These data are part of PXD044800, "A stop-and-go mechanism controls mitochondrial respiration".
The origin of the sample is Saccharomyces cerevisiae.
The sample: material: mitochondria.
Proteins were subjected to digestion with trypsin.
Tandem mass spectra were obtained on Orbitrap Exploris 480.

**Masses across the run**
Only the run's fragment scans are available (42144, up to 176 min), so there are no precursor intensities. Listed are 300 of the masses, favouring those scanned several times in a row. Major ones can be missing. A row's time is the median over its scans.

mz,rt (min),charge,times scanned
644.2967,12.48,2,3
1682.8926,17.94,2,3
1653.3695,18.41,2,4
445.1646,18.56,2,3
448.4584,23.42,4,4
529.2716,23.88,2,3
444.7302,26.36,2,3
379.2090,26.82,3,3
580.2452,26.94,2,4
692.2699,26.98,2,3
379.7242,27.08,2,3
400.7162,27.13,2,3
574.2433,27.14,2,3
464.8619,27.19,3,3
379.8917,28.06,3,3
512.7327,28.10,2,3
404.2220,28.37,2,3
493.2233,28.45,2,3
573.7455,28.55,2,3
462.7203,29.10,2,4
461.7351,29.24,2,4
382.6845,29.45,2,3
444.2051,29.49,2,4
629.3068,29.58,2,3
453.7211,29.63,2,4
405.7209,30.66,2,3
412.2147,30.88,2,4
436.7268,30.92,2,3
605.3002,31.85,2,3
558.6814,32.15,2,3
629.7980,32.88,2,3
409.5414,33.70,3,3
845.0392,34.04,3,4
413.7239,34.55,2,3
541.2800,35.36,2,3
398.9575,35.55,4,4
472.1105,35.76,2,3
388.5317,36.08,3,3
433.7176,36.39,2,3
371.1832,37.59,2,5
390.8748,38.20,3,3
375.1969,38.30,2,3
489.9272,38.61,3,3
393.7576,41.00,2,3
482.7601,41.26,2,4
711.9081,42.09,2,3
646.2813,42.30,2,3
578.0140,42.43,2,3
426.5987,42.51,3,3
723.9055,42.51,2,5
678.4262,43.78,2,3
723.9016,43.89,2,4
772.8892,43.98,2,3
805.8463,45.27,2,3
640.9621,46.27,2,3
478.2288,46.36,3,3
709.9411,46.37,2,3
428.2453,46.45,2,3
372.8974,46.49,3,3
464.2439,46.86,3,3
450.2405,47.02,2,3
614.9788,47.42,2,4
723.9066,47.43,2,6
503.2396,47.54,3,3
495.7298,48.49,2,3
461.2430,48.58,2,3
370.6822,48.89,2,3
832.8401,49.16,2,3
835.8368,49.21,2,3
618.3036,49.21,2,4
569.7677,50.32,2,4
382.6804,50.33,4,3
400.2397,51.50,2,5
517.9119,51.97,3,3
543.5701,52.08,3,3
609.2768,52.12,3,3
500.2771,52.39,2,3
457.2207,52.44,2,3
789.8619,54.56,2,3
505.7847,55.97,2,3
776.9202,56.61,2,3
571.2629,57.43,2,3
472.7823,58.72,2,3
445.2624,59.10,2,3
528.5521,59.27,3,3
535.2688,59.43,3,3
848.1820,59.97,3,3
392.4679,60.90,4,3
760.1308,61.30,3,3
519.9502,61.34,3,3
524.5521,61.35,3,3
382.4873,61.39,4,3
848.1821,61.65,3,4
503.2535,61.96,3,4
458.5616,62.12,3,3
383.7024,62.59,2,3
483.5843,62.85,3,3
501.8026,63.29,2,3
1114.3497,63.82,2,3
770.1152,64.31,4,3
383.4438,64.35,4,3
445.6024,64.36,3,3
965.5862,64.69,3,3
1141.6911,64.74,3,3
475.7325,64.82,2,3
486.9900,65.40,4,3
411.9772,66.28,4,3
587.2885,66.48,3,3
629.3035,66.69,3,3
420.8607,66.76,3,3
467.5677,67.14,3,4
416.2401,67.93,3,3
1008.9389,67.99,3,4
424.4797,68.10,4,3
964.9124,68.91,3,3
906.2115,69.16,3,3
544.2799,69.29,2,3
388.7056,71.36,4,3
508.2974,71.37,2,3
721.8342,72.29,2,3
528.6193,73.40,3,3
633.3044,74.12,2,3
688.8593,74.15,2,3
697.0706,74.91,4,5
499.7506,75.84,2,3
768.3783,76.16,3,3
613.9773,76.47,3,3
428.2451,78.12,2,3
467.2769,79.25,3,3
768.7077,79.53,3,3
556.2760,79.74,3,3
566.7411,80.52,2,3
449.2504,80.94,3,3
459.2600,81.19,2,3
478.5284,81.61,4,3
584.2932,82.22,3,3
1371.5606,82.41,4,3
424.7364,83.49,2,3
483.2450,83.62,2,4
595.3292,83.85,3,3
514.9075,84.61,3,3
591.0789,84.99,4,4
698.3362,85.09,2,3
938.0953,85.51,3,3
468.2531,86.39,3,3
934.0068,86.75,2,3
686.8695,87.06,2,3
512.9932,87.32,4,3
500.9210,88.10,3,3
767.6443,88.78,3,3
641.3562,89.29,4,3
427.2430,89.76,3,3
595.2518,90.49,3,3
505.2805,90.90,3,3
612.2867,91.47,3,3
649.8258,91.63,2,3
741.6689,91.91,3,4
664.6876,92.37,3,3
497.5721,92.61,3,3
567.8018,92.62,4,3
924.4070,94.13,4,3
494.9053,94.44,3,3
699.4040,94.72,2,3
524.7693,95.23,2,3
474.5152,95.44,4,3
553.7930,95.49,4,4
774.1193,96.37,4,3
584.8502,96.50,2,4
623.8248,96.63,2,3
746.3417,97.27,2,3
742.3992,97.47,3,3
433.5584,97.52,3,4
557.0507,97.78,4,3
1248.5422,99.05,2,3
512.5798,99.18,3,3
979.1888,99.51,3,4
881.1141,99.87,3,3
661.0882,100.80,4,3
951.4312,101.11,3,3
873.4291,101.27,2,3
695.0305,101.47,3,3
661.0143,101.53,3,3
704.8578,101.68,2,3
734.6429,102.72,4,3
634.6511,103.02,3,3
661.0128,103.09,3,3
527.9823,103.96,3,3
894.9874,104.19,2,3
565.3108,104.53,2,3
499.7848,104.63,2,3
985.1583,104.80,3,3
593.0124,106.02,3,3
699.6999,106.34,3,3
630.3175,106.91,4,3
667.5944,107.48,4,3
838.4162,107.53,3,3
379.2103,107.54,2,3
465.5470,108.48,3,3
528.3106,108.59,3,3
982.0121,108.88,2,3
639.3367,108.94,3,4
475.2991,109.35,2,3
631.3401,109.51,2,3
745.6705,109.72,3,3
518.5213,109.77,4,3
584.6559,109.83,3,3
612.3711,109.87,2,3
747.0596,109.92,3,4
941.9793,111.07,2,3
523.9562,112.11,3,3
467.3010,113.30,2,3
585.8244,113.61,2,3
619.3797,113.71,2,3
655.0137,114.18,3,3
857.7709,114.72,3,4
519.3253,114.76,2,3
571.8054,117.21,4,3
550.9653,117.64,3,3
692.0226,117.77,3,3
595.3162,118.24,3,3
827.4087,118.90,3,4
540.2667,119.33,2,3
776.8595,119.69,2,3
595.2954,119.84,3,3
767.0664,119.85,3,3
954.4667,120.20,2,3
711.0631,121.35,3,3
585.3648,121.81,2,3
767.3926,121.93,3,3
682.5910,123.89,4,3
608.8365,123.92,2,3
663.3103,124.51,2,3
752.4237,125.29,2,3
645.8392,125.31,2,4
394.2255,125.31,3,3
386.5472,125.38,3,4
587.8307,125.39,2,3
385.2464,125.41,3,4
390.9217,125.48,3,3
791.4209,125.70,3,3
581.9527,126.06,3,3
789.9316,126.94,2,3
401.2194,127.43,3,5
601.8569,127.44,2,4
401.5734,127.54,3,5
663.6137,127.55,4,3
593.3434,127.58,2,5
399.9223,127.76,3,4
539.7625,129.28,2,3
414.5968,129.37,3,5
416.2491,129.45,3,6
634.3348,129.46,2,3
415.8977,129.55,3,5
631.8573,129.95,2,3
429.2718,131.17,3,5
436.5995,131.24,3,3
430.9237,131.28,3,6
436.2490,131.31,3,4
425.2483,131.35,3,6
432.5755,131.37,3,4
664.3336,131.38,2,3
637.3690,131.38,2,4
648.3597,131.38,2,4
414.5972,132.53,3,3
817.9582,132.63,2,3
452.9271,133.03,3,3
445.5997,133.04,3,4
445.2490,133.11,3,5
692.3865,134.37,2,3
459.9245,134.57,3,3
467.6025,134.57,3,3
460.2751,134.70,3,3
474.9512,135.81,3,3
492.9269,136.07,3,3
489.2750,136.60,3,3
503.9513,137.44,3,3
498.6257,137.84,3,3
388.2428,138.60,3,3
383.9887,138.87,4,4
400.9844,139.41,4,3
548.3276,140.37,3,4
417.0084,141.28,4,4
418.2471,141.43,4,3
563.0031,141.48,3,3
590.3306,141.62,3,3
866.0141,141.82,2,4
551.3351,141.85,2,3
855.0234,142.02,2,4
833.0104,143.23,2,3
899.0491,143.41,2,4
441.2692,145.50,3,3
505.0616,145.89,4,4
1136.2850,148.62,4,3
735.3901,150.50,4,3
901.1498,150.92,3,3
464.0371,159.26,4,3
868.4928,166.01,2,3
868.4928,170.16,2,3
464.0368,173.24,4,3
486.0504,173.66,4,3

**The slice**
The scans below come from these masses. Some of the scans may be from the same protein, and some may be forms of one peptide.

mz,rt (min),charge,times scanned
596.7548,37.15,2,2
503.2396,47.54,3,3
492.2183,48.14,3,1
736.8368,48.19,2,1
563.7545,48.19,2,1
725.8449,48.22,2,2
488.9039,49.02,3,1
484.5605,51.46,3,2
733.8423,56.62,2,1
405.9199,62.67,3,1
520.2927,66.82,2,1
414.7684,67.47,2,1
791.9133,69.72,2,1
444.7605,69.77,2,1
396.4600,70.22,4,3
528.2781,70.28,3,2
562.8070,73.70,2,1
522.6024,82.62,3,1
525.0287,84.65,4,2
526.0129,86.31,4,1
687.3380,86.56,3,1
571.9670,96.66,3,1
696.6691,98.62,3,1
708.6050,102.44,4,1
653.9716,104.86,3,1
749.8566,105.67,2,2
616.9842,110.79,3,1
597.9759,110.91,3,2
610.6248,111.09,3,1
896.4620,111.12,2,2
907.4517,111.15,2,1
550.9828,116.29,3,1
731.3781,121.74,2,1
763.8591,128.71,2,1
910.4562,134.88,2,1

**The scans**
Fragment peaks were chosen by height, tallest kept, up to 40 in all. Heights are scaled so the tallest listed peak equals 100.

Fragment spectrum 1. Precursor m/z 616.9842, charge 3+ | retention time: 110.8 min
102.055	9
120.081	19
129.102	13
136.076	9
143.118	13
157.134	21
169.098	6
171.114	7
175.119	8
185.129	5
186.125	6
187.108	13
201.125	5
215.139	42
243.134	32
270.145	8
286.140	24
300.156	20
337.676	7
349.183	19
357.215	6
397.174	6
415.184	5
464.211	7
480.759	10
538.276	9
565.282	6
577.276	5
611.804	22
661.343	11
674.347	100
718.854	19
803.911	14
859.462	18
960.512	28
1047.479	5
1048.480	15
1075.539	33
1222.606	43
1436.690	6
Identified fragments:
mz,ion
175.119,y1
349.183,y3
464.211,y4
674.347,y6
337.676,y6^2+
859.462,y7
960.512,y8
480.759,y8^2+
1075.539,y9
538.276,y9^2+
1222.606,y10
611.804,y10^2+
661.343,y11^2+
1436.690,y12
718.854,y12^2+
803.911,y14^2+
243.134,b2
300.156,b3
215.139,a2
143.118,GI-28 internal
171.114,GI internal
286.140,GID internal
415.184,EGID internal
102.055,immonium E
120.081,immonium F
Possible sequences:
* LEGIDVFDTK(+57.02)PLDSSR (prob. 0.75)

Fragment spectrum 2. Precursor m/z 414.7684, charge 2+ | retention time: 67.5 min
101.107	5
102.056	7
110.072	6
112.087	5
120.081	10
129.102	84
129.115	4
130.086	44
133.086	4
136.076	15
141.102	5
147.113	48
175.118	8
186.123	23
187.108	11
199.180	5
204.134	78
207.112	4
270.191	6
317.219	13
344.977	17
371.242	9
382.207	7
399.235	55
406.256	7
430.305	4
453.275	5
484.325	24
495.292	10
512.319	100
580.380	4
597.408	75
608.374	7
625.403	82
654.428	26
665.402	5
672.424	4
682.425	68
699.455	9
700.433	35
Identified fragments:
mz,ion
147.113,y1
204.134,y2
317.219,y3
430.305,y4
672.424,y6
270.191,b2
399.235,b3
512.319,b4
625.403,b5
682.425,b6
129.102,y1-18
130.086,y1-17
186.123,y2-18
187.108,y2-17
382.207,b3-17
495.292,b4-17
608.374,b5-17
665.402,b6-17
129.115,a1
371.242,a3
484.325,a4
597.408,a5
654.428,a6
406.256,p-17^2+
101.107,immonium K
102.056,immonium E
112.087,immonium R-17
Possible sequences:
* RLELLGK (prob. 0.99)

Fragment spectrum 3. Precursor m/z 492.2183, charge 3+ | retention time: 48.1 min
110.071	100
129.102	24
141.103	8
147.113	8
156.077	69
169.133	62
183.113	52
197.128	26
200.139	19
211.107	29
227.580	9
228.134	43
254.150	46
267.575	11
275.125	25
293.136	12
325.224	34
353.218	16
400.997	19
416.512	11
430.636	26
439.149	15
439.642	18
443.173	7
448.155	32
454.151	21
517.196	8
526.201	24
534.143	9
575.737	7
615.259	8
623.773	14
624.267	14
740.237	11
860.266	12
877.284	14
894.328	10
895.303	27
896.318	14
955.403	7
Identified fragments: nothing assigned
Possible sequences: unidentified

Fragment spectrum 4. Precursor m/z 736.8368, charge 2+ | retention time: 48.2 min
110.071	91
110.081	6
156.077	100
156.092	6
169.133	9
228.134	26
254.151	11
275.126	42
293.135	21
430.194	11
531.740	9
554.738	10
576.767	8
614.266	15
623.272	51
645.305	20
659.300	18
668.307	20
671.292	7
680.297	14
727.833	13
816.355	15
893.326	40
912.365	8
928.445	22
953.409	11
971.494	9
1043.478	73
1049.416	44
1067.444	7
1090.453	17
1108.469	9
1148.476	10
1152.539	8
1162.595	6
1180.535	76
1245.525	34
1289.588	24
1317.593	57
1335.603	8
Identified fragments:
mz,ion
156.077,y1
293.135,y2
430.194,y3
893.326,y7
1049.416,y9
1148.476,y10
1245.525,y11
623.272,y11^2+
680.297,y12^2+
228.134,b2
1043.478,b10
1180.535,b11
1317.593,b12
659.300,b12^2+
275.126,y2-18
614.266,y11-18^2+
671.292,y12-18^2+
1152.539,a11
727.833,p-18^2+
254.151,PVG internal
110.071,immonium H
Possible sequences:
* LNPVGVPNDDHHH + a sodium ion in place of a proton (+21.982 Da) (site open) (prob. 0.90)

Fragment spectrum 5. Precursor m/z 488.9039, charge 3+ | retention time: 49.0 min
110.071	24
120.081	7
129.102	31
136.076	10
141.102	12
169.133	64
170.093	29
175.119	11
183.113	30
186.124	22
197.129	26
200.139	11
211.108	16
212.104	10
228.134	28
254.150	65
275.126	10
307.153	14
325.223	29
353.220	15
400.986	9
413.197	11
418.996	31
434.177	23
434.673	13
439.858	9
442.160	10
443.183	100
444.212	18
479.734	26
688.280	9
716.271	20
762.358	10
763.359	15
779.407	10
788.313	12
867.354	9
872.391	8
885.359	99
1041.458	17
Identified fragments: nothing assigned
Possible sequences: no confident match

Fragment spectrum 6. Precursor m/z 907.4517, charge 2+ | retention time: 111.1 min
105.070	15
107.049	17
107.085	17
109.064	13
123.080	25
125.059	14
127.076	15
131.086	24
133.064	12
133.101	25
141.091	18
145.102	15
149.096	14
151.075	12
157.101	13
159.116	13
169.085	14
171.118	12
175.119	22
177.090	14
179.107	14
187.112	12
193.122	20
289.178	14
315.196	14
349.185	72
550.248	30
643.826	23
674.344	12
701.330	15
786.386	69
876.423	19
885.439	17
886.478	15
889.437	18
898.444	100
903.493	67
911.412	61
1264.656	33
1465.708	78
Identified fragments: nothing assigned
Possible sequences: unknown

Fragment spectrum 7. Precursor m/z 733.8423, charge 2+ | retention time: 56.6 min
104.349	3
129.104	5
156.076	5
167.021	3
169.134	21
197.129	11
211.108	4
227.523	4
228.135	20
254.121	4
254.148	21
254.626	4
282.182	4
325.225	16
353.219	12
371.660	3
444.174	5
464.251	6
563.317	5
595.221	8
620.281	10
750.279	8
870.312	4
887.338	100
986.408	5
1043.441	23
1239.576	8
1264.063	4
Identified fragments:
mz,ion
156.076,y1
887.338,y7
444.174,y7^2+
986.408,y8
1043.441,y9
620.281,y11^2+
228.135,b2
870.312,y7-17
211.108,b2-17
464.251,b5-17
563.317,b6-17
169.134,PV-28 internal
197.129,PV internal
254.148,PVG internal
353.219,PVGV internal
Possible sequences:
* LNPVGVPNDDH(+15.99)HH (prob. 0.15)
* LNPVGVPNDDHH(+15.99)H (prob. 0.15)
* LNPVGVP(+15.99)NDDHHH (prob. 0.10)
The doubt is over which residue is modified.

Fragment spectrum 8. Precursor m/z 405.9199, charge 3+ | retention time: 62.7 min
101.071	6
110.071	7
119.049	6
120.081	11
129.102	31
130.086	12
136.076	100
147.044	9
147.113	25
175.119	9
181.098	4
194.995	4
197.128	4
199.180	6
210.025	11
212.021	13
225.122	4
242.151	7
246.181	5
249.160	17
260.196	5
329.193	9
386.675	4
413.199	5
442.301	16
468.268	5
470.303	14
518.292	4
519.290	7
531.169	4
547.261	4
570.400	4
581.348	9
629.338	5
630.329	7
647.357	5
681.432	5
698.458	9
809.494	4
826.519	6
Identified fragments:
mz,ion
147.113,y1
246.181,y2
442.301,y4
570.400,y5
698.458,y6
826.519,y7
470.303,y8^2+
518.292,b4
129.102,y1-18
130.086,y1-17
681.432,y6-17
809.494,y7-17
629.338,b5-17
249.160,a2
197.128,PV internal
242.151,LQ internal
101.071,immonium Q
136.076,immonium Y
Possible sequences:
* YLLQQKPVVK (prob. 0.99)

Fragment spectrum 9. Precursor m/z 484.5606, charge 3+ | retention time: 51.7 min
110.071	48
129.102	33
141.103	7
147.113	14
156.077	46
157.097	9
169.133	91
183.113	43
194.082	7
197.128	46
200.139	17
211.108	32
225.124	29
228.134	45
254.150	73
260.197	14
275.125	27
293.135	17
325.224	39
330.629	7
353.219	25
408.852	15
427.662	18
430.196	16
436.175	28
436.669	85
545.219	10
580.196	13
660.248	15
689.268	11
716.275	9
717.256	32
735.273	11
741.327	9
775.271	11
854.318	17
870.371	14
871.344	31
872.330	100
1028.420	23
Against scan 4, the neutral mass is about 21.00 Da lighter. Shared peaks include that scan's b2, y1, y2 and y3. Moved by the same mass: that scan's y7 to 872.330, y9 to 1028.420.
Identified fragments:
mz,ion
156.077,y1
293.135,y2
430.196,y3
545.219,y4
660.248,y5
330.629,y5^2+
775.271,y6
872.330,y7
436.669,y7^2+
1028.420,y9
408.852,y11^3+
228.134,b2
275.125,y2-18
854.318,y7-18
427.662,y7-18^2+
211.108,b2-17
200.139,a2
129.102,VG-28 internal
157.097,VG internal
169.133,PV-28 internal
197.128,PV internal
254.150,PVG internal
353.219,PVGV internal
580.196,PN(+0.98)DDH internal
717.256,PN(+0.98)DDHH internal
110.071,immonium H
Possible sequences:
* LNPVGVPN(+0.98)DDHHH (prob. 0.99)

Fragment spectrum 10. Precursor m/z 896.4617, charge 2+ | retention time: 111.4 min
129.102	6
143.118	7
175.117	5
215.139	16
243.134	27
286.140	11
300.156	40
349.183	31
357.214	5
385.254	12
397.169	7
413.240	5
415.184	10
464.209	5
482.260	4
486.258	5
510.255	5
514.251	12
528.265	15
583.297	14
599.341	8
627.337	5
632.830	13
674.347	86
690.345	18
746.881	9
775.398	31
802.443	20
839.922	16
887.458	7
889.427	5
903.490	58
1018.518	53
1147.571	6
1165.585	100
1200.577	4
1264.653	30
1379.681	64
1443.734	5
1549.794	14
Identified fragments:
mz,ion
175.117,y1
349.183,y3
464.209,y4
674.347,y6
802.443,y7
903.490,y8
1018.518,y9
1165.585,y10
583.297,y10^2+
1264.653,y11
632.830,y11^2+
1379.681,y12
690.345,y12^2+
746.881,y13^2+
1549.794,y14
775.398,y14^2+
839.922,y15^2+
243.134,b2
300.156,b3
413.240,b4
528.265,b5
627.337,b6
889.427,b8
1443.734,b13
1147.571,y10-18
510.255,b5-18
215.139,a2
599.341,a6
887.458,p-18^2+
286.140,GID internal
415.184,EGID internal
Possible sequences:
* LEGIDVFDTKPLDSSR (prob. 0.99)

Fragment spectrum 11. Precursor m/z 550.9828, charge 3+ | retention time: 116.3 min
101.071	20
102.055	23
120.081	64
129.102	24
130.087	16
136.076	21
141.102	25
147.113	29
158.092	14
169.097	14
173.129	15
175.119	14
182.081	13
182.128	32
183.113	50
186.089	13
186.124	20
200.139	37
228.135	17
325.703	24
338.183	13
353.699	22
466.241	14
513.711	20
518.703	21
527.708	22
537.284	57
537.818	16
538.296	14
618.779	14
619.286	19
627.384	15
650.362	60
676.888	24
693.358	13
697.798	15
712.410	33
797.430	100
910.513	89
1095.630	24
Identified fragments:
mz,ion
175.119,y1
338.183,y2
466.241,y3
650.362,y5
797.430,y6
910.513,y7
1095.630,y8
676.888,y11^2+
712.410,y12^2+
228.135,b2
158.092,y1-17
538.296,b6-18
101.071,a1
200.139,a2
120.081,immonium F
136.076,immonium Y
Possible sequences:
* QVAGSLK(+57.02)LFLAQYR (prob. 0.90)

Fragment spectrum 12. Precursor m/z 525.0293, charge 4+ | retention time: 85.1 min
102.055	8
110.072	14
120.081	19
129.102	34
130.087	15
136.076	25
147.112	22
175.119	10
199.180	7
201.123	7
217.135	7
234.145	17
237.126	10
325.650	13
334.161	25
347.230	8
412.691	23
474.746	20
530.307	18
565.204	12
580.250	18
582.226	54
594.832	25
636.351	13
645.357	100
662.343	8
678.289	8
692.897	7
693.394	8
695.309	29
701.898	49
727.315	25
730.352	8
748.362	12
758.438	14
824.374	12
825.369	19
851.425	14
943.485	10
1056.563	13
Identified fragments:
mz,ion
147.112,y1
234.145,y2
347.230,y3
530.307,y9^2+
594.832,y10^2+
645.357,y11^2+
701.898,y12^2+
758.438,y13^2+
582.226,b5
695.309,b6
129.102,y1-18
130.087,y1-17
636.351,y11-18^2+
692.897,y12-18^2+
565.204,b5-17
678.289,b6-17
201.123,LS internal
102.055,immonium E
110.072,immonium H
693.394,y12-18^2+ 13C
Possible sequences:
* SNHNELLTEIREKGELSK (prob. 0.90)

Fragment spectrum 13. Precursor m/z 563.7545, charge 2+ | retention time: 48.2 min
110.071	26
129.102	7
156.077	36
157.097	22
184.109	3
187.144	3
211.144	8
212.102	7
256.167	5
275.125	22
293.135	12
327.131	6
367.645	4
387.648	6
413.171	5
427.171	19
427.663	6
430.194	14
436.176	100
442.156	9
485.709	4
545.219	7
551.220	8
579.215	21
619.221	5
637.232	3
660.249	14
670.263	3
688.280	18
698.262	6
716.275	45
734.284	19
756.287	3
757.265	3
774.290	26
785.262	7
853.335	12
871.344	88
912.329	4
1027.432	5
Relative to scan 9, the neutral mass is about 325.17 Da lighter. The peaks in common include that scan's y1, y2, y3, y4 and y5.
Identified fragments:
mz,ion
156.077,y1
293.135,y2
430.194,y3
545.219,y4
660.249,y5
774.290,y6
387.648,y6^2+
871.344,y7
436.176,y7^2+
485.709,y8^2+
1027.432,y9
157.097,b2
256.167,b3
275.125,y2-18
756.287,y6-18
757.265,y6-17
853.335,y7-18
427.171,y7-18^2+
427.663,y7-17^2+
129.102,a2
184.109,PN-28 internal
212.102,PN internal
327.131,PND internal
442.156,PNDD internal
579.215,PNDDH internal
716.275,PNDDHH internal
110.071,immonium H
Possible sequences:
* VGVPNDDHHH (prob. 0.99)

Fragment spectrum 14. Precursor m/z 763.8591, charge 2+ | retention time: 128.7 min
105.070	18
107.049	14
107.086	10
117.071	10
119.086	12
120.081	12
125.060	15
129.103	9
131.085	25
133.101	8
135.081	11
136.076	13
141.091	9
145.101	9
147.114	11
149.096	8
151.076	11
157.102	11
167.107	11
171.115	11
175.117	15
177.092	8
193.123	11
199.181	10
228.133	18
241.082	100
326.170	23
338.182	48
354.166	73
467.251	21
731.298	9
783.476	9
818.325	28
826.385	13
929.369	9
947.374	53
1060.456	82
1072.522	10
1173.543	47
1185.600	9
Identified fragments:
mz,ion
175.117,y1
338.182,y2
731.298,y5
818.325,y6
947.374,y7
1060.456,y8
1173.543,y9
241.082,b2
354.166,b3
467.251,b4
929.369,y7-18
326.170,a3
136.076,immonium Y
Possible sequences:
* (+27.99)-DPIIIESYDDYR (prob. 0.85)

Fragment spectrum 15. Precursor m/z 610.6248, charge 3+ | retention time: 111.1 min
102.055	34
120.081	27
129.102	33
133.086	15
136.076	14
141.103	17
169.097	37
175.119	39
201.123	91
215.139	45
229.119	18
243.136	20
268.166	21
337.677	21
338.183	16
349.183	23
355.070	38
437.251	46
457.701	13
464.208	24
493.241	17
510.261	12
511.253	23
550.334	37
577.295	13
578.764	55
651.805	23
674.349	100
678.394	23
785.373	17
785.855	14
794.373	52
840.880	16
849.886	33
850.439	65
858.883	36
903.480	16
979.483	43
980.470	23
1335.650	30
Against scan 10, the neutral mass is about 37.94 Da heavier. The peaks in common include scan 10's b2, y1, y3, y4, y6 and y8. Moved by the same mass, divided by the ion's charge: scan 10's y11^2+ to 651.805, y14^2+ to 794.373, y15^2+ to 858.883.
Identified fragments:
mz,ion
175.119,y1
349.183,y3
464.208,y4
577.295,y5
674.349,y6
337.677,y6^2+
903.480,y8
651.805,y11^2+
794.373,y14^2+
858.883,y15^2+
243.136,b2
578.764,b10^2+
785.373,y14-18^2+
785.855,y14-17^2+
849.886,y15-18^2+
510.261,b5-18
215.139,a2
201.123,ID-28 internal
229.119,ID internal
102.055,immonium E
120.081,immonium F
Possible sequences:
* LEGIDVFDTKPLDSSR and a calcium ion in place of two protons (+37.947 Da), position not fixed by the fragments (prob. 0.90)

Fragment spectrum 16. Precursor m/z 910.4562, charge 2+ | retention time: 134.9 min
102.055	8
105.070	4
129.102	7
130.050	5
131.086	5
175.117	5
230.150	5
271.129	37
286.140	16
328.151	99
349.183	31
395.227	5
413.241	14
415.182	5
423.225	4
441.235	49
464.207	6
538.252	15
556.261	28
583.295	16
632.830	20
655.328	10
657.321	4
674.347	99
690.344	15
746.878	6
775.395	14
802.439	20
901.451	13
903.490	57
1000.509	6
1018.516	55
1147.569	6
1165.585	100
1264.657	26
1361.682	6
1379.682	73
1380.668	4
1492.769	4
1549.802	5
Relative to scan 10, the neutral mass is about 27.99 Da heavier. The peaks in common include that scan's y9, y10, y10^2+, y11, y11^2+, y12, y12^2+ and y14^2+. Shifted by that mass: that scan's b2 to 271.129, b3 to 328.151, b4 to 441.235, b5 to 556.261, b6 to 655.328.
Identified fragments:
mz,ion
175.117,y1
349.183,y3
464.207,y4
674.347,y6
802.439,y7
903.490,y8
1018.516,y9
1165.585,y10
583.295,y10^2+
1264.657,y11
632.830,y11^2+
1379.682,y12
690.344,y12^2+
1492.769,y13
775.395,y14^2+
271.129,b2
328.151,b3
441.235,b4
556.261,b5
655.328,b6
657.321,y6-17
1000.509,y9-18
1147.569,y10-18
1361.682,y12-18
423.225,b4-18
538.252,b5-18
413.241,a4
901.451,p-18^2+
230.150,TK internal
286.140,GID internal
415.182,EGID internal
102.055,immonium E
Possible sequences:
* (+27.99)-LEGIDVFDTKPLDSSR (prob. 0.85)

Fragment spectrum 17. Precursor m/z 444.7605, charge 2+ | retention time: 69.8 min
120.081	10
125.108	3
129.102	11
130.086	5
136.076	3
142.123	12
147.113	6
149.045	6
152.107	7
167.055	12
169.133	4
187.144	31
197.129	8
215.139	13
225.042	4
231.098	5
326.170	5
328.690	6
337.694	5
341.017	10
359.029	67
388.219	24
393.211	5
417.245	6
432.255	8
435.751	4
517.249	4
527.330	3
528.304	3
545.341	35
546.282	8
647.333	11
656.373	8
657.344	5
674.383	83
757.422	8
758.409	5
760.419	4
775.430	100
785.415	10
Identified fragments:
mz,ion
147.113,y1
432.255,y3
545.341,y4
674.383,y5
337.694,y5^2+
775.430,y6
388.219,y6^2+
215.139,b2
129.102,y1-18
130.086,y1-17
527.330,y4-18
656.373,y5-18
328.690,y5-18^2+
757.422,y6-18
758.409,y6-17
197.129,b2-18
326.170,b3-18
187.144,a2
435.751,p-18^2+
231.098,TE internal
Possible sequences:
* LTEIREK (prob. 0.99)

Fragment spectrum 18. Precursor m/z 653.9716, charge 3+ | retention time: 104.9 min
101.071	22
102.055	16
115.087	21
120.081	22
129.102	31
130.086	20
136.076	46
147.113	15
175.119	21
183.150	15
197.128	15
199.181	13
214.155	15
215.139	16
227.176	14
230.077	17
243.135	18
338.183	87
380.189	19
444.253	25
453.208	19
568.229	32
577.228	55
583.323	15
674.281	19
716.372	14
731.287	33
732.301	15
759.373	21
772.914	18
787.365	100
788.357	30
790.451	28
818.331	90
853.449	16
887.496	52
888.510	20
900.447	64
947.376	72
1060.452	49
Relative to scan 14, the neutral mass is about 433.19 Da heavier. Recurring here: that scan's y1, y2, y6, y7 and y8. Moved by the same mass: that scan's b2 to 674.281 (b6 here), b3 to 787.365 (b7 here), b4 to 900.447 (b8 here).
Identified fragments:
mz,ion
175.119,y1
338.183,y2
453.208,y3
568.229,y4
818.331,y6
947.376,y7
1060.452,y8
577.228,b5
674.281,b6
787.365,b7
900.447,b8
759.373,a7
199.181,II-28 internal
215.139,IE-28 internal
227.176,II internal
243.135,IE internal
102.055,immonium E
136.076,immonium Y
Possible sequences:
* (+27.99)-GTM(+15.99)KDPIIIESYDDYR (prob. 0.80)

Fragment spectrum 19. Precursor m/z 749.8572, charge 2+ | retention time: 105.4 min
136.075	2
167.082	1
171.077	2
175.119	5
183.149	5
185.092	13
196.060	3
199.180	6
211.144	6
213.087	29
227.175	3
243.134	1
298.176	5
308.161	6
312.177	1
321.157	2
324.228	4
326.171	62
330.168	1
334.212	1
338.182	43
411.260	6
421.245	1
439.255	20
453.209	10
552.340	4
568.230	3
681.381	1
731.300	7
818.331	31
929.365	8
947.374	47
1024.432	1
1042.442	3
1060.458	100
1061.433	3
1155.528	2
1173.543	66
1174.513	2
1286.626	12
Compared with scan 14, the neutral mass is about 28.00 Da lighter. The peaks in common include that scan's y1, y2, y5, y6, y7, y8 and y9. Shifted by that mass: that scan's b3 to 326.171, b4 to 439.255.
Identified fragments:
mz,ion
175.119,y1
338.182,y2
453.209,y3
568.230,y4
731.300,y5
818.331,y6
947.374,y7
1060.458,y8
1173.543,y9
1286.626,y10
213.087,b2
326.171,b3
439.255,b4
552.340,b5
681.381,b6
321.157,y2-17
929.365,y7-18
1042.442,y8-18
1155.528,y9-18
308.161,b3-18
421.245,b4-18
185.092,a2
298.176,a3
411.260,a4
183.149,PI-28 internal
199.180,II-28 internal
211.144,PI internal
227.175,II internal
243.134,IE internal
324.228,PII internal
330.168,IES internal
136.075,immonium Y
Possible sequences:
* DPIIIESYDDYR (prob. 0.99)

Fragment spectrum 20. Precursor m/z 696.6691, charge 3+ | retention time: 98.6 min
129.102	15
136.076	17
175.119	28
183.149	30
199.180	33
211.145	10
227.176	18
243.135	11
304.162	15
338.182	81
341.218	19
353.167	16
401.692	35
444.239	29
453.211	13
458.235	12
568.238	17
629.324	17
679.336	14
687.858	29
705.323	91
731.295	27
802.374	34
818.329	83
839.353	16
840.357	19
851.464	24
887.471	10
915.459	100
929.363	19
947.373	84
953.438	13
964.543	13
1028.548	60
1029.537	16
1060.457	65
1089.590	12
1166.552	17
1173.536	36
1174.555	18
Against scan 14, this peptide measures about 561.28 Da heavier. The peaks in common include that scan's y1, y2, y5, y6, y7, y8 and y9. Moved by the same mass: scan 14's b2 to 802.374 (b7 here), b3 to 915.459 (b8 here), b4 to 1028.548 (b9 here).
Identified fragments:
mz,ion
175.119,y1
338.182,y2
453.211,y3
568.238,y4
731.295,y5
818.329,y6
947.373,y7
1060.457,y8
1173.536,y9
705.323,b6
353.167,b6^2+
802.374,b7
401.692,b7^2+
915.459,b8
458.235,b8^2+
1028.548,b9
929.363,y7-18
851.464,b8-64
964.543,b9-64
887.471,a8
183.149,PI-28 internal
199.180,II-28 internal
211.145,PI internal
227.176,II internal
243.135,IE internal
136.076,immonium Y
Possible sequences:
* KGTM(+15.99)K(+27.99)DPIIIESYDDYR (prob. 0.85)

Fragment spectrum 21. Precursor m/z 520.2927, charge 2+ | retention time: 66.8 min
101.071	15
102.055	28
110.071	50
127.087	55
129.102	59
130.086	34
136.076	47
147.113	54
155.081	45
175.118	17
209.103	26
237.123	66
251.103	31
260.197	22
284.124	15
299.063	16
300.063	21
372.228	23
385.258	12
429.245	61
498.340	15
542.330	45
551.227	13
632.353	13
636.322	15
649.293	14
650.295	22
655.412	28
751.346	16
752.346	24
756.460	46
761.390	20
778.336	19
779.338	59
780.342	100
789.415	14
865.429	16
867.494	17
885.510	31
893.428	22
Identified fragments:
mz,ion
147.113,y1
372.228,y4
429.245,y5
542.330,y6
655.412,y7
756.460,y8
885.510,y9
155.081,b2
284.124,b3
129.102,y1-18
130.086,y1-17
867.494,y9-18
127.087,a2
102.055,immonium E
Possible sequences:
* GPETLIGPGAK (prob. 0.99)

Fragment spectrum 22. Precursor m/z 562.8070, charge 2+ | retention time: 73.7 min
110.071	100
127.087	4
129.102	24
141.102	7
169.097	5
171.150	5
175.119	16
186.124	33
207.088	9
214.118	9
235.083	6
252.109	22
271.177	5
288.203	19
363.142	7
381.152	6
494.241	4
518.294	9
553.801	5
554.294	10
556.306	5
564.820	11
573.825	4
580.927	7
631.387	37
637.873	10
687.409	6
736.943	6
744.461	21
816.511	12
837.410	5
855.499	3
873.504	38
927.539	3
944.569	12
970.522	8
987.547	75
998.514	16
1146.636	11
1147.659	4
Identified fragments:
mz,ion
175.119,y1
288.203,y2
518.294,y4
744.461,y6
873.504,y7
987.547,y8
252.109,b2
381.152,b3
494.241,b4
837.410,b7
271.177,y2-17
855.499,y7-18
970.522,y8-17
235.083,b2-17
363.142,b3-18
553.801,p-18^2+
554.294,p-17^2+
110.071,immonium H
Possible sequences:
* HNELLTEIR (prob. 0.99)

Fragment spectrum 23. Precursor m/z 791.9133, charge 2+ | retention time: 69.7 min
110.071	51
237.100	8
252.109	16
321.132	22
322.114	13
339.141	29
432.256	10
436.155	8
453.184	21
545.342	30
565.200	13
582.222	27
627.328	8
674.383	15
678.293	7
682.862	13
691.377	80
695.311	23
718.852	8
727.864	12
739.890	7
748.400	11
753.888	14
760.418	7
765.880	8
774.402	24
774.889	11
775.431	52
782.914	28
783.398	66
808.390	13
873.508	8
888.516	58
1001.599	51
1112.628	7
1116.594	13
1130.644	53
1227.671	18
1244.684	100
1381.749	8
Compared with scan 17, the neutral mass is about 694.31 Da heavier. Recurring here: scan 17's y3, y4, y5 and y6.
Identified fragments:
mz,ion
432.256,y3
545.342,y4
674.383,y5
775.431,y6
888.516,y7
1001.599,y8
1130.644,y9
1244.684,y10
1381.749,y11
691.377,y11^2+
748.400,y12^2+
339.141,b3
453.184,b4
582.222,b5
695.311,b6
808.390,b7
718.852,b12^2+
1112.628,y9-18
1227.671,y10-17
682.862,y11-17^2+
739.890,y12-17^2+
321.132,b3-18
322.114,b3-17
436.155,b4-17
565.200,b5-17
782.914,p-18^2+
783.398,p-17^2+
252.109,NH internal
110.071,immonium H
Possible sequences:
* SNHNELLTEIREK (prob. 0.99)

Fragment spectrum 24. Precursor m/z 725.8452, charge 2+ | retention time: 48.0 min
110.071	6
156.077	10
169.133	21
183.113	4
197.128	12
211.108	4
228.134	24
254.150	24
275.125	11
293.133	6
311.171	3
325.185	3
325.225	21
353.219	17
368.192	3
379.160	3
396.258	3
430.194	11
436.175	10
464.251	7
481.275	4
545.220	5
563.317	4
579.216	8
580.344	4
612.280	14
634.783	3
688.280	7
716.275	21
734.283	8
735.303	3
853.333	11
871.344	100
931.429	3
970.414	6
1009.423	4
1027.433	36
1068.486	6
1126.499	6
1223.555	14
Compared with scan 9, the neutral mass is about 0.98 Da lighter. Shared peaks include that scan's b2, y1, y2, y3 and y4. Moved by the same mass, divided by the ion's charge: scan 9's y7 to 871.344, y7^2+ to 436.175, y9 to 1027.433.
Identified fragments:
mz,ion
156.077,y1
293.133,y2
430.194,y3
545.220,y4
871.344,y7
436.175,y7^2+
970.414,y8
1027.433,y9
1126.499,y10
1223.555,y11
612.280,y11^2+
228.134,b2
325.185,b3
481.275,b5
580.344,b6
275.125,y2-18
853.333,y7-18
1009.423,y9-18
211.108,b2-17
464.251,b5-17
563.317,b6-17
169.133,PV-28 internal
197.128,PV internal
254.150,PVG internal
311.171,NPV internal
353.219,PVGV internal
368.192,NPVG internal
579.216,PNDDH internal
716.275,PNDDHH internal
110.071,immonium H
Possible sequences:
* LNPVGVPNDDHHH (prob. 0.99)

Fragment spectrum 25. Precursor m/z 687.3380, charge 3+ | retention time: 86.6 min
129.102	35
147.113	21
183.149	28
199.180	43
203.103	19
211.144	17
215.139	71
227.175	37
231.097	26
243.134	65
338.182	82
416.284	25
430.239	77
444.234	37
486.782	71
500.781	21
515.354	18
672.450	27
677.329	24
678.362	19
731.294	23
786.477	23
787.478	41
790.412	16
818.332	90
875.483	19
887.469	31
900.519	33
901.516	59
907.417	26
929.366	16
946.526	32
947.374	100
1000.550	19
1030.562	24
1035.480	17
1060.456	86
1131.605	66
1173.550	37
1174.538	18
Relative to scan 20, this peptide measures about 27.99 Da lighter. Recurring here: that scan's y2, y5, y6, y7, y8 and y9. Shifted by that mass, divided by the ion's charge: scan 20's b6 to 677.329, b8 to 887.469, b8^2+ to 444.234, b9 to 1000.550.
Identified fragments:
mz,ion
338.182,y2
731.294,y5
818.332,y6
947.374,y7
1060.456,y8
1173.550,y9
677.329,b6
887.469,b8
444.234,b8^2+
1000.550,b9
500.781,b9^2+
929.366,y7-18
Possible sequences:
* KGTM(+15.99)KDPIIIESYDDYR (prob. 0.90)
Likely also present: LETENDGVVGLVK [z=2] - y1 147.113, b2 243.134, y4 416.284, y5 515.354, y8 786.477, y9 900.519

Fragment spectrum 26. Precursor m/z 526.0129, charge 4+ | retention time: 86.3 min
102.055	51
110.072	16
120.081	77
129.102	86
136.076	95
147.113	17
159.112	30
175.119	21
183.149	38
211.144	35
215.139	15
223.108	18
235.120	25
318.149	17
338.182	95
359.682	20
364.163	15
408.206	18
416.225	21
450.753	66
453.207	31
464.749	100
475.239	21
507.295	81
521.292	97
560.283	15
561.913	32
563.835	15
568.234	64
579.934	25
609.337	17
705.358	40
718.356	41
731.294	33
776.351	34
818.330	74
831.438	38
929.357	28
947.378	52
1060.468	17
Identified fragments:
mz,ion
175.119,y1
338.182,y2
453.207,y3
568.234,y4
731.294,y5
818.330,y6
947.378,y7
1060.468,y8
718.356,b6
359.682,b6^2+
408.206,b7^2+
464.749,b8^2+
521.292,b9^2+
929.357,y7-18
183.149,PI-28 internal
211.144,PI internal
102.055,immonium E
136.076,immonium Y
Possible sequences:
* KGTMK(+57.02)DPIIIESYDDYR (prob. 0.50)
* KGTM(+57.02)KDPIIIESYDDYR (prob. 0.10)
* K(+57.02)GTMKDPIIIESYDDYR (prob. 0.05)
The doubt is over which residue is modified.

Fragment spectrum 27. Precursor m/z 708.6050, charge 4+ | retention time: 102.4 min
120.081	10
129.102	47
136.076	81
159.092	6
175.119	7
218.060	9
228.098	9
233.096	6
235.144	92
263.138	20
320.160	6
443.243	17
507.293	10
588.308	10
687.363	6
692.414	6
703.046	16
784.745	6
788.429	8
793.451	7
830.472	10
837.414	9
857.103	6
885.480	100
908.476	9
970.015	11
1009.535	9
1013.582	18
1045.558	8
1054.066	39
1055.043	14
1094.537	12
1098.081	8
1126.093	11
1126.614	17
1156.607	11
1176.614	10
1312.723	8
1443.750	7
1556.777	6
Identified fragments:
mz,ion
175.119,y1
588.308,y5
788.429,y7
885.480,y8
443.243,y8^2+
1013.582,y9
507.293,y9^2+
1312.723,y11
1443.750,y12
970.015,y17^2+
1054.066,y19^2+
703.046,y19^3+
1126.093,y21^2+
1176.614,y22^2+
784.745,y22^3+
857.103,y24^3+
263.138,b2
320.160,b3
1045.558,y19-17^2+
235.144,a2
218.060,GC(+57.02) internal
136.076,immonium Y
159.092,immonium W
Possible sequences:
* YVGC(+57.02)TGSPAGSHTIMWLKPTVNEVAR (prob. 0.99)

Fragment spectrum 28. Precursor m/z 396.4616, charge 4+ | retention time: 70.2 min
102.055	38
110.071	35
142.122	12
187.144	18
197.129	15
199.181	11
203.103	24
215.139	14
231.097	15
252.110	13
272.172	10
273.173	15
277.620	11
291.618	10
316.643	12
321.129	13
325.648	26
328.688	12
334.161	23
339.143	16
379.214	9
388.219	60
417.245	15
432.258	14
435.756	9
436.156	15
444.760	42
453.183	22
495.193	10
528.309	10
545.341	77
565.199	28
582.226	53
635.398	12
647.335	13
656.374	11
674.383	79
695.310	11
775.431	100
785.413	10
The same neutral mass as scan 23, in a different charge state. Recurring here: that scan's b3, b4, b5, b6, y3, y4, y5 and y6.
Identified fragments:
mz,ion
432.258,y3
545.341,y4
273.173,y4^2+
674.383,y5
775.431,y6
388.219,y6^2+
444.760,y7^2+
339.143,b3
453.183,b4
582.226,b5
291.618,b5^2+
695.310,b6
528.309,y4-17
656.374,y5-18
328.688,y5-18^2+
379.214,y6-18^2+
435.756,y7-18^2+
321.129,b3-18
436.156,b4-17
565.199,b5-17
187.144,LT-28 internal
197.129,LT-18 internal
203.103,TE-28 internal
215.139,LT internal
231.097,TE internal
252.110,NH internal
495.193,NHNE internal
102.055,immonium E
110.071,immonium H
Possible sequences:
* SNHNELLTEIREK (prob. 0.99)

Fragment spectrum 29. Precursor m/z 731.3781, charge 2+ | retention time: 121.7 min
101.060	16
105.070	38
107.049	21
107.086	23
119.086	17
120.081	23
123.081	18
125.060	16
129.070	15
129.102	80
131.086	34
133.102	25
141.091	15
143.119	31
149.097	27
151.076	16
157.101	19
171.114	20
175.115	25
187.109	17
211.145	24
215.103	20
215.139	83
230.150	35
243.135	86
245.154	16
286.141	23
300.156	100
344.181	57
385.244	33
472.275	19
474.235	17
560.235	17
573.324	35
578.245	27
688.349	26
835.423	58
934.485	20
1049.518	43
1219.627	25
Against scan 10, the neutral mass is about 330.17 Da lighter. The peaks in common include that scan's b2 and b3. Shifted by that mass: scan 10's y6 to 344.181 (y3 here), y7 to 472.275 (y4 here), y8 to 573.324 (y5 here), y9 to 688.349 (y6 here), y10 to 835.423 (y7 here).
Identified fragments:
mz,ion
344.181,y3
472.275,y4
573.324,y5
688.349,y6
835.423,y7
934.485,y8
1049.518,y9
1219.627,y11
243.135,b2
300.156,b3
215.139,a2
143.119,GI-28 internal
171.114,GI internal
187.109,DV-28 internal
211.145,PL internal
215.103,DV internal
230.150,TK internal
286.141,GID internal
120.081,immonium F
Possible sequences:
* LEGIDVFDTKPLD (prob. 0.99)

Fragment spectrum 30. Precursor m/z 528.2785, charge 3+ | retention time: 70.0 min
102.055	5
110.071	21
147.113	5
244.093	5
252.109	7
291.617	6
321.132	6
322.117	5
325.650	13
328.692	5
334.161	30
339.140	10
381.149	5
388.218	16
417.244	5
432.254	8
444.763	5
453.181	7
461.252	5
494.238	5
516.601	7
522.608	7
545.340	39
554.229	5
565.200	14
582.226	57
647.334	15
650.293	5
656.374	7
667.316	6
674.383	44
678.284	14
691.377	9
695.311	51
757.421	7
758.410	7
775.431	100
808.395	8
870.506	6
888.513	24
Same neutral mass as scan 23, in a different charge state and at about the same time. The peaks in common include that scan's b6, b7, y3, y4, y5, y6, y7 and y11^2+.
Identified fragments:
mz,ion
147.113,y1
432.254,y3
545.340,y4
674.383,y5
775.431,y6
388.218,y6^2+
888.513,y7
444.763,y7^2+
691.377,y11^2+
461.252,y11^3+
339.140,b3
453.181,b4
582.226,b5
291.617,b5^2+
695.311,b6
808.395,b7
656.374,y5-18
328.692,y5-18^2+
757.421,y6-18
758.410,y6-17
870.506,y7-18
321.132,b3-18
322.117,b3-17
565.200,b5-17
678.284,b6-17
554.229,a5
667.316,a6
522.608,p-17^3+
244.093,NE internal
252.109,NH internal
381.149,HNE internal
494.238,HNEL internal
102.055,immonium E
110.071,immonium H
Possible sequences:
* SNHNELLTEIREK (prob. 0.99)

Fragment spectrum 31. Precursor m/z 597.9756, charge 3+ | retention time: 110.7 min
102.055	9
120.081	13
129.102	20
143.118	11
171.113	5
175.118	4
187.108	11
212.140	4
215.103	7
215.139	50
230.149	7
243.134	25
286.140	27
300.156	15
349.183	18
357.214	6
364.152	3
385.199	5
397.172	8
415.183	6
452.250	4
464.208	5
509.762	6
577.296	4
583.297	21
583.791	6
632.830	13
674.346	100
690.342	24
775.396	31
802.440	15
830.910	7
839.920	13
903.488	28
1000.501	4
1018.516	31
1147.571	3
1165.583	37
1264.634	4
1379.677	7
Same neutral mass as scan 10, in a different charge state. Recurring here: scan 10's y9, y10, y10^2+, y11^2+, y12, y12^2+, y14^2+ and y15^2+.
Identified fragments:
mz,ion
175.118,y1
349.183,y3
464.208,y4
577.296,y5
674.346,y6
802.440,y7
903.488,y8
452.250,y8^2+
1018.516,y9
509.762,y9^2+
1165.583,y10
583.297,y10^2+
632.830,y11^2+
1379.677,y12
690.342,y12^2+
775.396,y14^2+
839.920,y15^2+
243.134,b2
300.156,b3
1000.501,y9-18
1147.571,y10-18
830.910,y15-18^2+
215.139,a2
143.118,GI-28 internal
171.113,GI internal
187.108,DV-28 internal
212.140,TK-18 internal
215.103,DV internal
230.149,TK internal
286.140,GID internal
364.152,FDT internal
415.183,EGID internal
102.055,immonium E
120.081,immonium F
Possible sequences:
* LEGIDVFDTKPLDSSR (prob. 0.99)

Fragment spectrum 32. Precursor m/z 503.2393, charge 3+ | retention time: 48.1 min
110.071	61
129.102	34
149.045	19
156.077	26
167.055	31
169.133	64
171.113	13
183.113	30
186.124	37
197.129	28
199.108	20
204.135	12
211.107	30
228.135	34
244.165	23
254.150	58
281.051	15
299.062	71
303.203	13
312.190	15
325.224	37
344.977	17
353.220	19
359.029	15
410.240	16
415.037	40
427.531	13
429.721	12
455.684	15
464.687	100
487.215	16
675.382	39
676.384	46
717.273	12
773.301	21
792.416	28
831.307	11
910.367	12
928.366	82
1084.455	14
Identified fragments:
mz,ion
156.077,y1
487.215,y3
717.273,y5
831.307,y6
928.366,y7
464.687,y7^2+
1084.455,y9
427.531,y11^3+
228.135,b2
455.684,y7-18^2+
211.107,b2-17
254.150,PVG internal
353.220,PVGV internal
773.301,PNDDHH(+57.02) internal
110.071,immonium H
Possible sequences:
* LNPVGVPNDDHH(+57.02)H (prob. 0.35)
* LNPVGVPNDDH(+57.02)HH (prob. 0.35)
The doubt is over which residue is modified.

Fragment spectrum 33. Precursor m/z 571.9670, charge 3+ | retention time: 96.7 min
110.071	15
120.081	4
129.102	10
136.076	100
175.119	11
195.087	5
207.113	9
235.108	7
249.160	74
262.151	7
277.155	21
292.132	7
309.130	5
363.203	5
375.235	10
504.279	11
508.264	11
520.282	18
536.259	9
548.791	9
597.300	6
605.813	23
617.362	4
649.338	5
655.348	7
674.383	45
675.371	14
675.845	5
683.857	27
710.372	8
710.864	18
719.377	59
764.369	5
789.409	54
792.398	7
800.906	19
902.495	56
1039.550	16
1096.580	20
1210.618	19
Identified fragments:
mz,ion
175.119,y1
262.151,y2
375.235,y3
617.362,y5
674.383,y6
789.409,y7
902.495,y8
1039.550,y9
520.282,y9^2+
1096.580,y10
548.791,y10^2+
655.348,y12^2+
683.857,y13^2+
719.377,y14^2+
800.906,y15^2+
277.155,b2
504.279,b5
1210.618,b12
605.813,b12^2+
710.372,y14-18^2+
710.864,y14-17^2+
792.398,y15-17^2+
597.300,b12-17^2+
249.160,a2
195.087,GH internal
207.113,YA-28 internal
235.108,YA internal
309.130,NGH internal
110.071,immonium H
136.076,immonium Y
Possible sequences:
* IYAGVNGHLDGIELSR (prob. 0.99)

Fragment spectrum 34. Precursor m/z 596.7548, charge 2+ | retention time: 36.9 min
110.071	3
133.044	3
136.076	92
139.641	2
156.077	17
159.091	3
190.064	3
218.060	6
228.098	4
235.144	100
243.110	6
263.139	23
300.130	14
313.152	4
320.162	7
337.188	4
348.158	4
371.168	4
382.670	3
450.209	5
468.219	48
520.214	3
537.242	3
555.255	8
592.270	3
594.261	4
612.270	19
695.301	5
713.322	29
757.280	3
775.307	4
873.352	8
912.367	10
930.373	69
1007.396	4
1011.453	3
Identified fragments:
mz,ion
156.077,y1
243.110,y2
300.130,y3
371.168,y4
468.219,y5
555.255,y6
612.270,y7
713.322,y8
873.352,y9
930.373,y10
263.139,b2
320.162,b3
450.209,y5-18
537.242,y6-18
594.261,y7-18
348.158,y8-18^2+
912.367,y10-18
235.144,a2
190.064,GC(+57.02)-28 internal
218.060,GC(+57.02) internal
313.152,GSPA internal
110.071,immonium H
133.044,immonium C(cam)
136.076,immonium Y
Possible sequences:
* YVGC(+57.02)TGSPAGSH (prob. 0.99)

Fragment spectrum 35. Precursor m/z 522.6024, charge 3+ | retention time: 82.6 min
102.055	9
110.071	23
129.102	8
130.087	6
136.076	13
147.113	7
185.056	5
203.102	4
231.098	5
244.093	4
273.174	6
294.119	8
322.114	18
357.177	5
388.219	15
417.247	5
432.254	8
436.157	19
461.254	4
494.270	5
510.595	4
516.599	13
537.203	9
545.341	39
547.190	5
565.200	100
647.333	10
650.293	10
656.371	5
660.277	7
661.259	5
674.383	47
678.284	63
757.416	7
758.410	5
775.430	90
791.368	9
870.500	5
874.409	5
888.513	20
Relative to scan 23, this peptide measures about 17.03 Da lighter. The peaks in common include scan 23's y3, y4, y5, y6 and y7. Shifted by that mass: that scan's b3 to 322.114, b4 to 436.157, b5 to 565.200, b6 to 678.284, b7 to 791.368.
Identified fragments:
mz,ion
147.113,y1
432.254,y3
545.341,y4
273.174,y4^2+
674.383,y5
775.430,y6
388.219,y6^2+
888.513,y7
461.254,y11^3+
185.056,b2
322.114,b3
436.157,b4
565.200,b5
678.284,b6
791.368,b7
129.102,y1-18
130.087,y1-17
656.371,y5-18
757.416,y6-18
758.410,y6-17
870.500,y7-18
547.190,b5-18
660.277,b6-18
661.259,b6-17
874.409,b8-18
294.119,a3
537.203,a5
650.293,a6
516.599,p-18^3+
203.102,TE-28 internal
231.098,TE internal
244.093,NE internal
357.177,NEL internal
102.055,immonium E
110.071,immonium H
Possible sequences:
* SN(-17.03)HNELLTEIREK (prob. 0.70)

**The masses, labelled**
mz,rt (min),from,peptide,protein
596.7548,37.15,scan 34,YVGC(+57.02)TGSPAGSH,COX4
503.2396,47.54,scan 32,LNPVGVPNDDHH(+57.02)H (only a guess),"COX4, if the peptide is right"
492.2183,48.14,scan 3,unknown,-
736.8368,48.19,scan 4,"LNPVGVPNDDHHH plus a sodium ion in place of a proton (+21.982 Da), site not determined",COX4
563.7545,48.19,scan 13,VGVPNDDHHH,COX4
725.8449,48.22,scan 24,LNPVGVPNDDHHH,COX4
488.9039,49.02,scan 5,unknown,-
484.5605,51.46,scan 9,LNPVGVPN(+0.98)DDHHH,COX4
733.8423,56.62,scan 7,LNPVGVPNDDH(+15.99)HH (only a guess),"COX4, if the peptide is right"
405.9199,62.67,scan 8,YLLQQKPVVK,COX4
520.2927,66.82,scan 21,GPETLIGPGAK,COX4
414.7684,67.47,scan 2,RLELLGK,COX4 (or a close relative)
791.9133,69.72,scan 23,SNHNELLTEIREK,ATP1
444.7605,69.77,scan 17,LTEIREK,ATP1
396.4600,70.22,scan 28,SNHNELLTEIREK,ATP1
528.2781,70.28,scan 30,SNHNELLTEIREK,ATP1
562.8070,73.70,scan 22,HNELLTEIR,ATP1
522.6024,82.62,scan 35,SN(-17.03)HNELLTEIREK (uncertain),"ATP1, if the peptide is right"
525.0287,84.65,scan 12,SNHNELLTEIREKGELSK,ATP1
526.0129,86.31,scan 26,KGTMK(+57.02)DPIIIESYDDYR (only a guess),"COX4, if the peptide is right"
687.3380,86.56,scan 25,KGTM(+15.99)KDPIIIESYDDYR,COX4
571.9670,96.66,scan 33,IYAGVNGHLDGIELSR,ATP1
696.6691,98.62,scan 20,KGTM(+15.99)K(+27.99)DPIIIESYDDYR,COX4
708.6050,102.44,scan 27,YVGC(+57.02)TGSPAGSHTIMWLKPTVNEVAR,COX4
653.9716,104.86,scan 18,(+27.99)-GTM(+15.99)KDPIIIESYDDYR (uncertain),"COX4, if the peptide is right"
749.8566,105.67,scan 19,DPIIIESYDDYR,COX4
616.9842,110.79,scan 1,LEGIDVFDTK(+57.02)PLDSSR (uncertain),"COX4, if the peptide is right"
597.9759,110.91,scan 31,LEGIDVFDTKPLDSSR,COX4
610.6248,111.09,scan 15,LEGIDVFDTKPLDSSR with a calcium ion in place of two protons (+37.947 Da); the site is not settled,COX4
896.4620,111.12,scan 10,LEGIDVFDTKPLDSSR,COX4
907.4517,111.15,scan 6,unknown,-
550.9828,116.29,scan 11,QVAGSLK(+57.02)LFLAQYR,ATP1
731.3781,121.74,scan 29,LEGIDVFDTKPLD,COX4
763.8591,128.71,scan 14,(+27.99)-DPIIIESYDDYR,COX4
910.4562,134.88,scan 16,(+27.99)-LEGIDVFDTKPLDSSR,COX4

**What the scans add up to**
- Scans 2, 4, 8, 9, 10, 13, 14, 15, 16, 19, 20, 21, 24, 25, 27, 29, 31 and 34: 11 peptides of Cytochrome c oxidase subunit 4, mitochondrial (COX4, P04037). These scans cover residues 23-32, 42-52, 68-133 and 143-155 of its 155 residues. 1 of the peptides could also come from a close relative. Scans 1, 7, 18, 26 and 32 may belong here too.
- Scans 11, 12, 17, 22, 23, 28, 30 and 33: 6 peptides of ATP synthase subunit alpha, mitochondrial (ATP1, P07251). These scans cover residues 422-435, 482-497 and 511-528 of its 545 residues. Scan 35 may belong here too.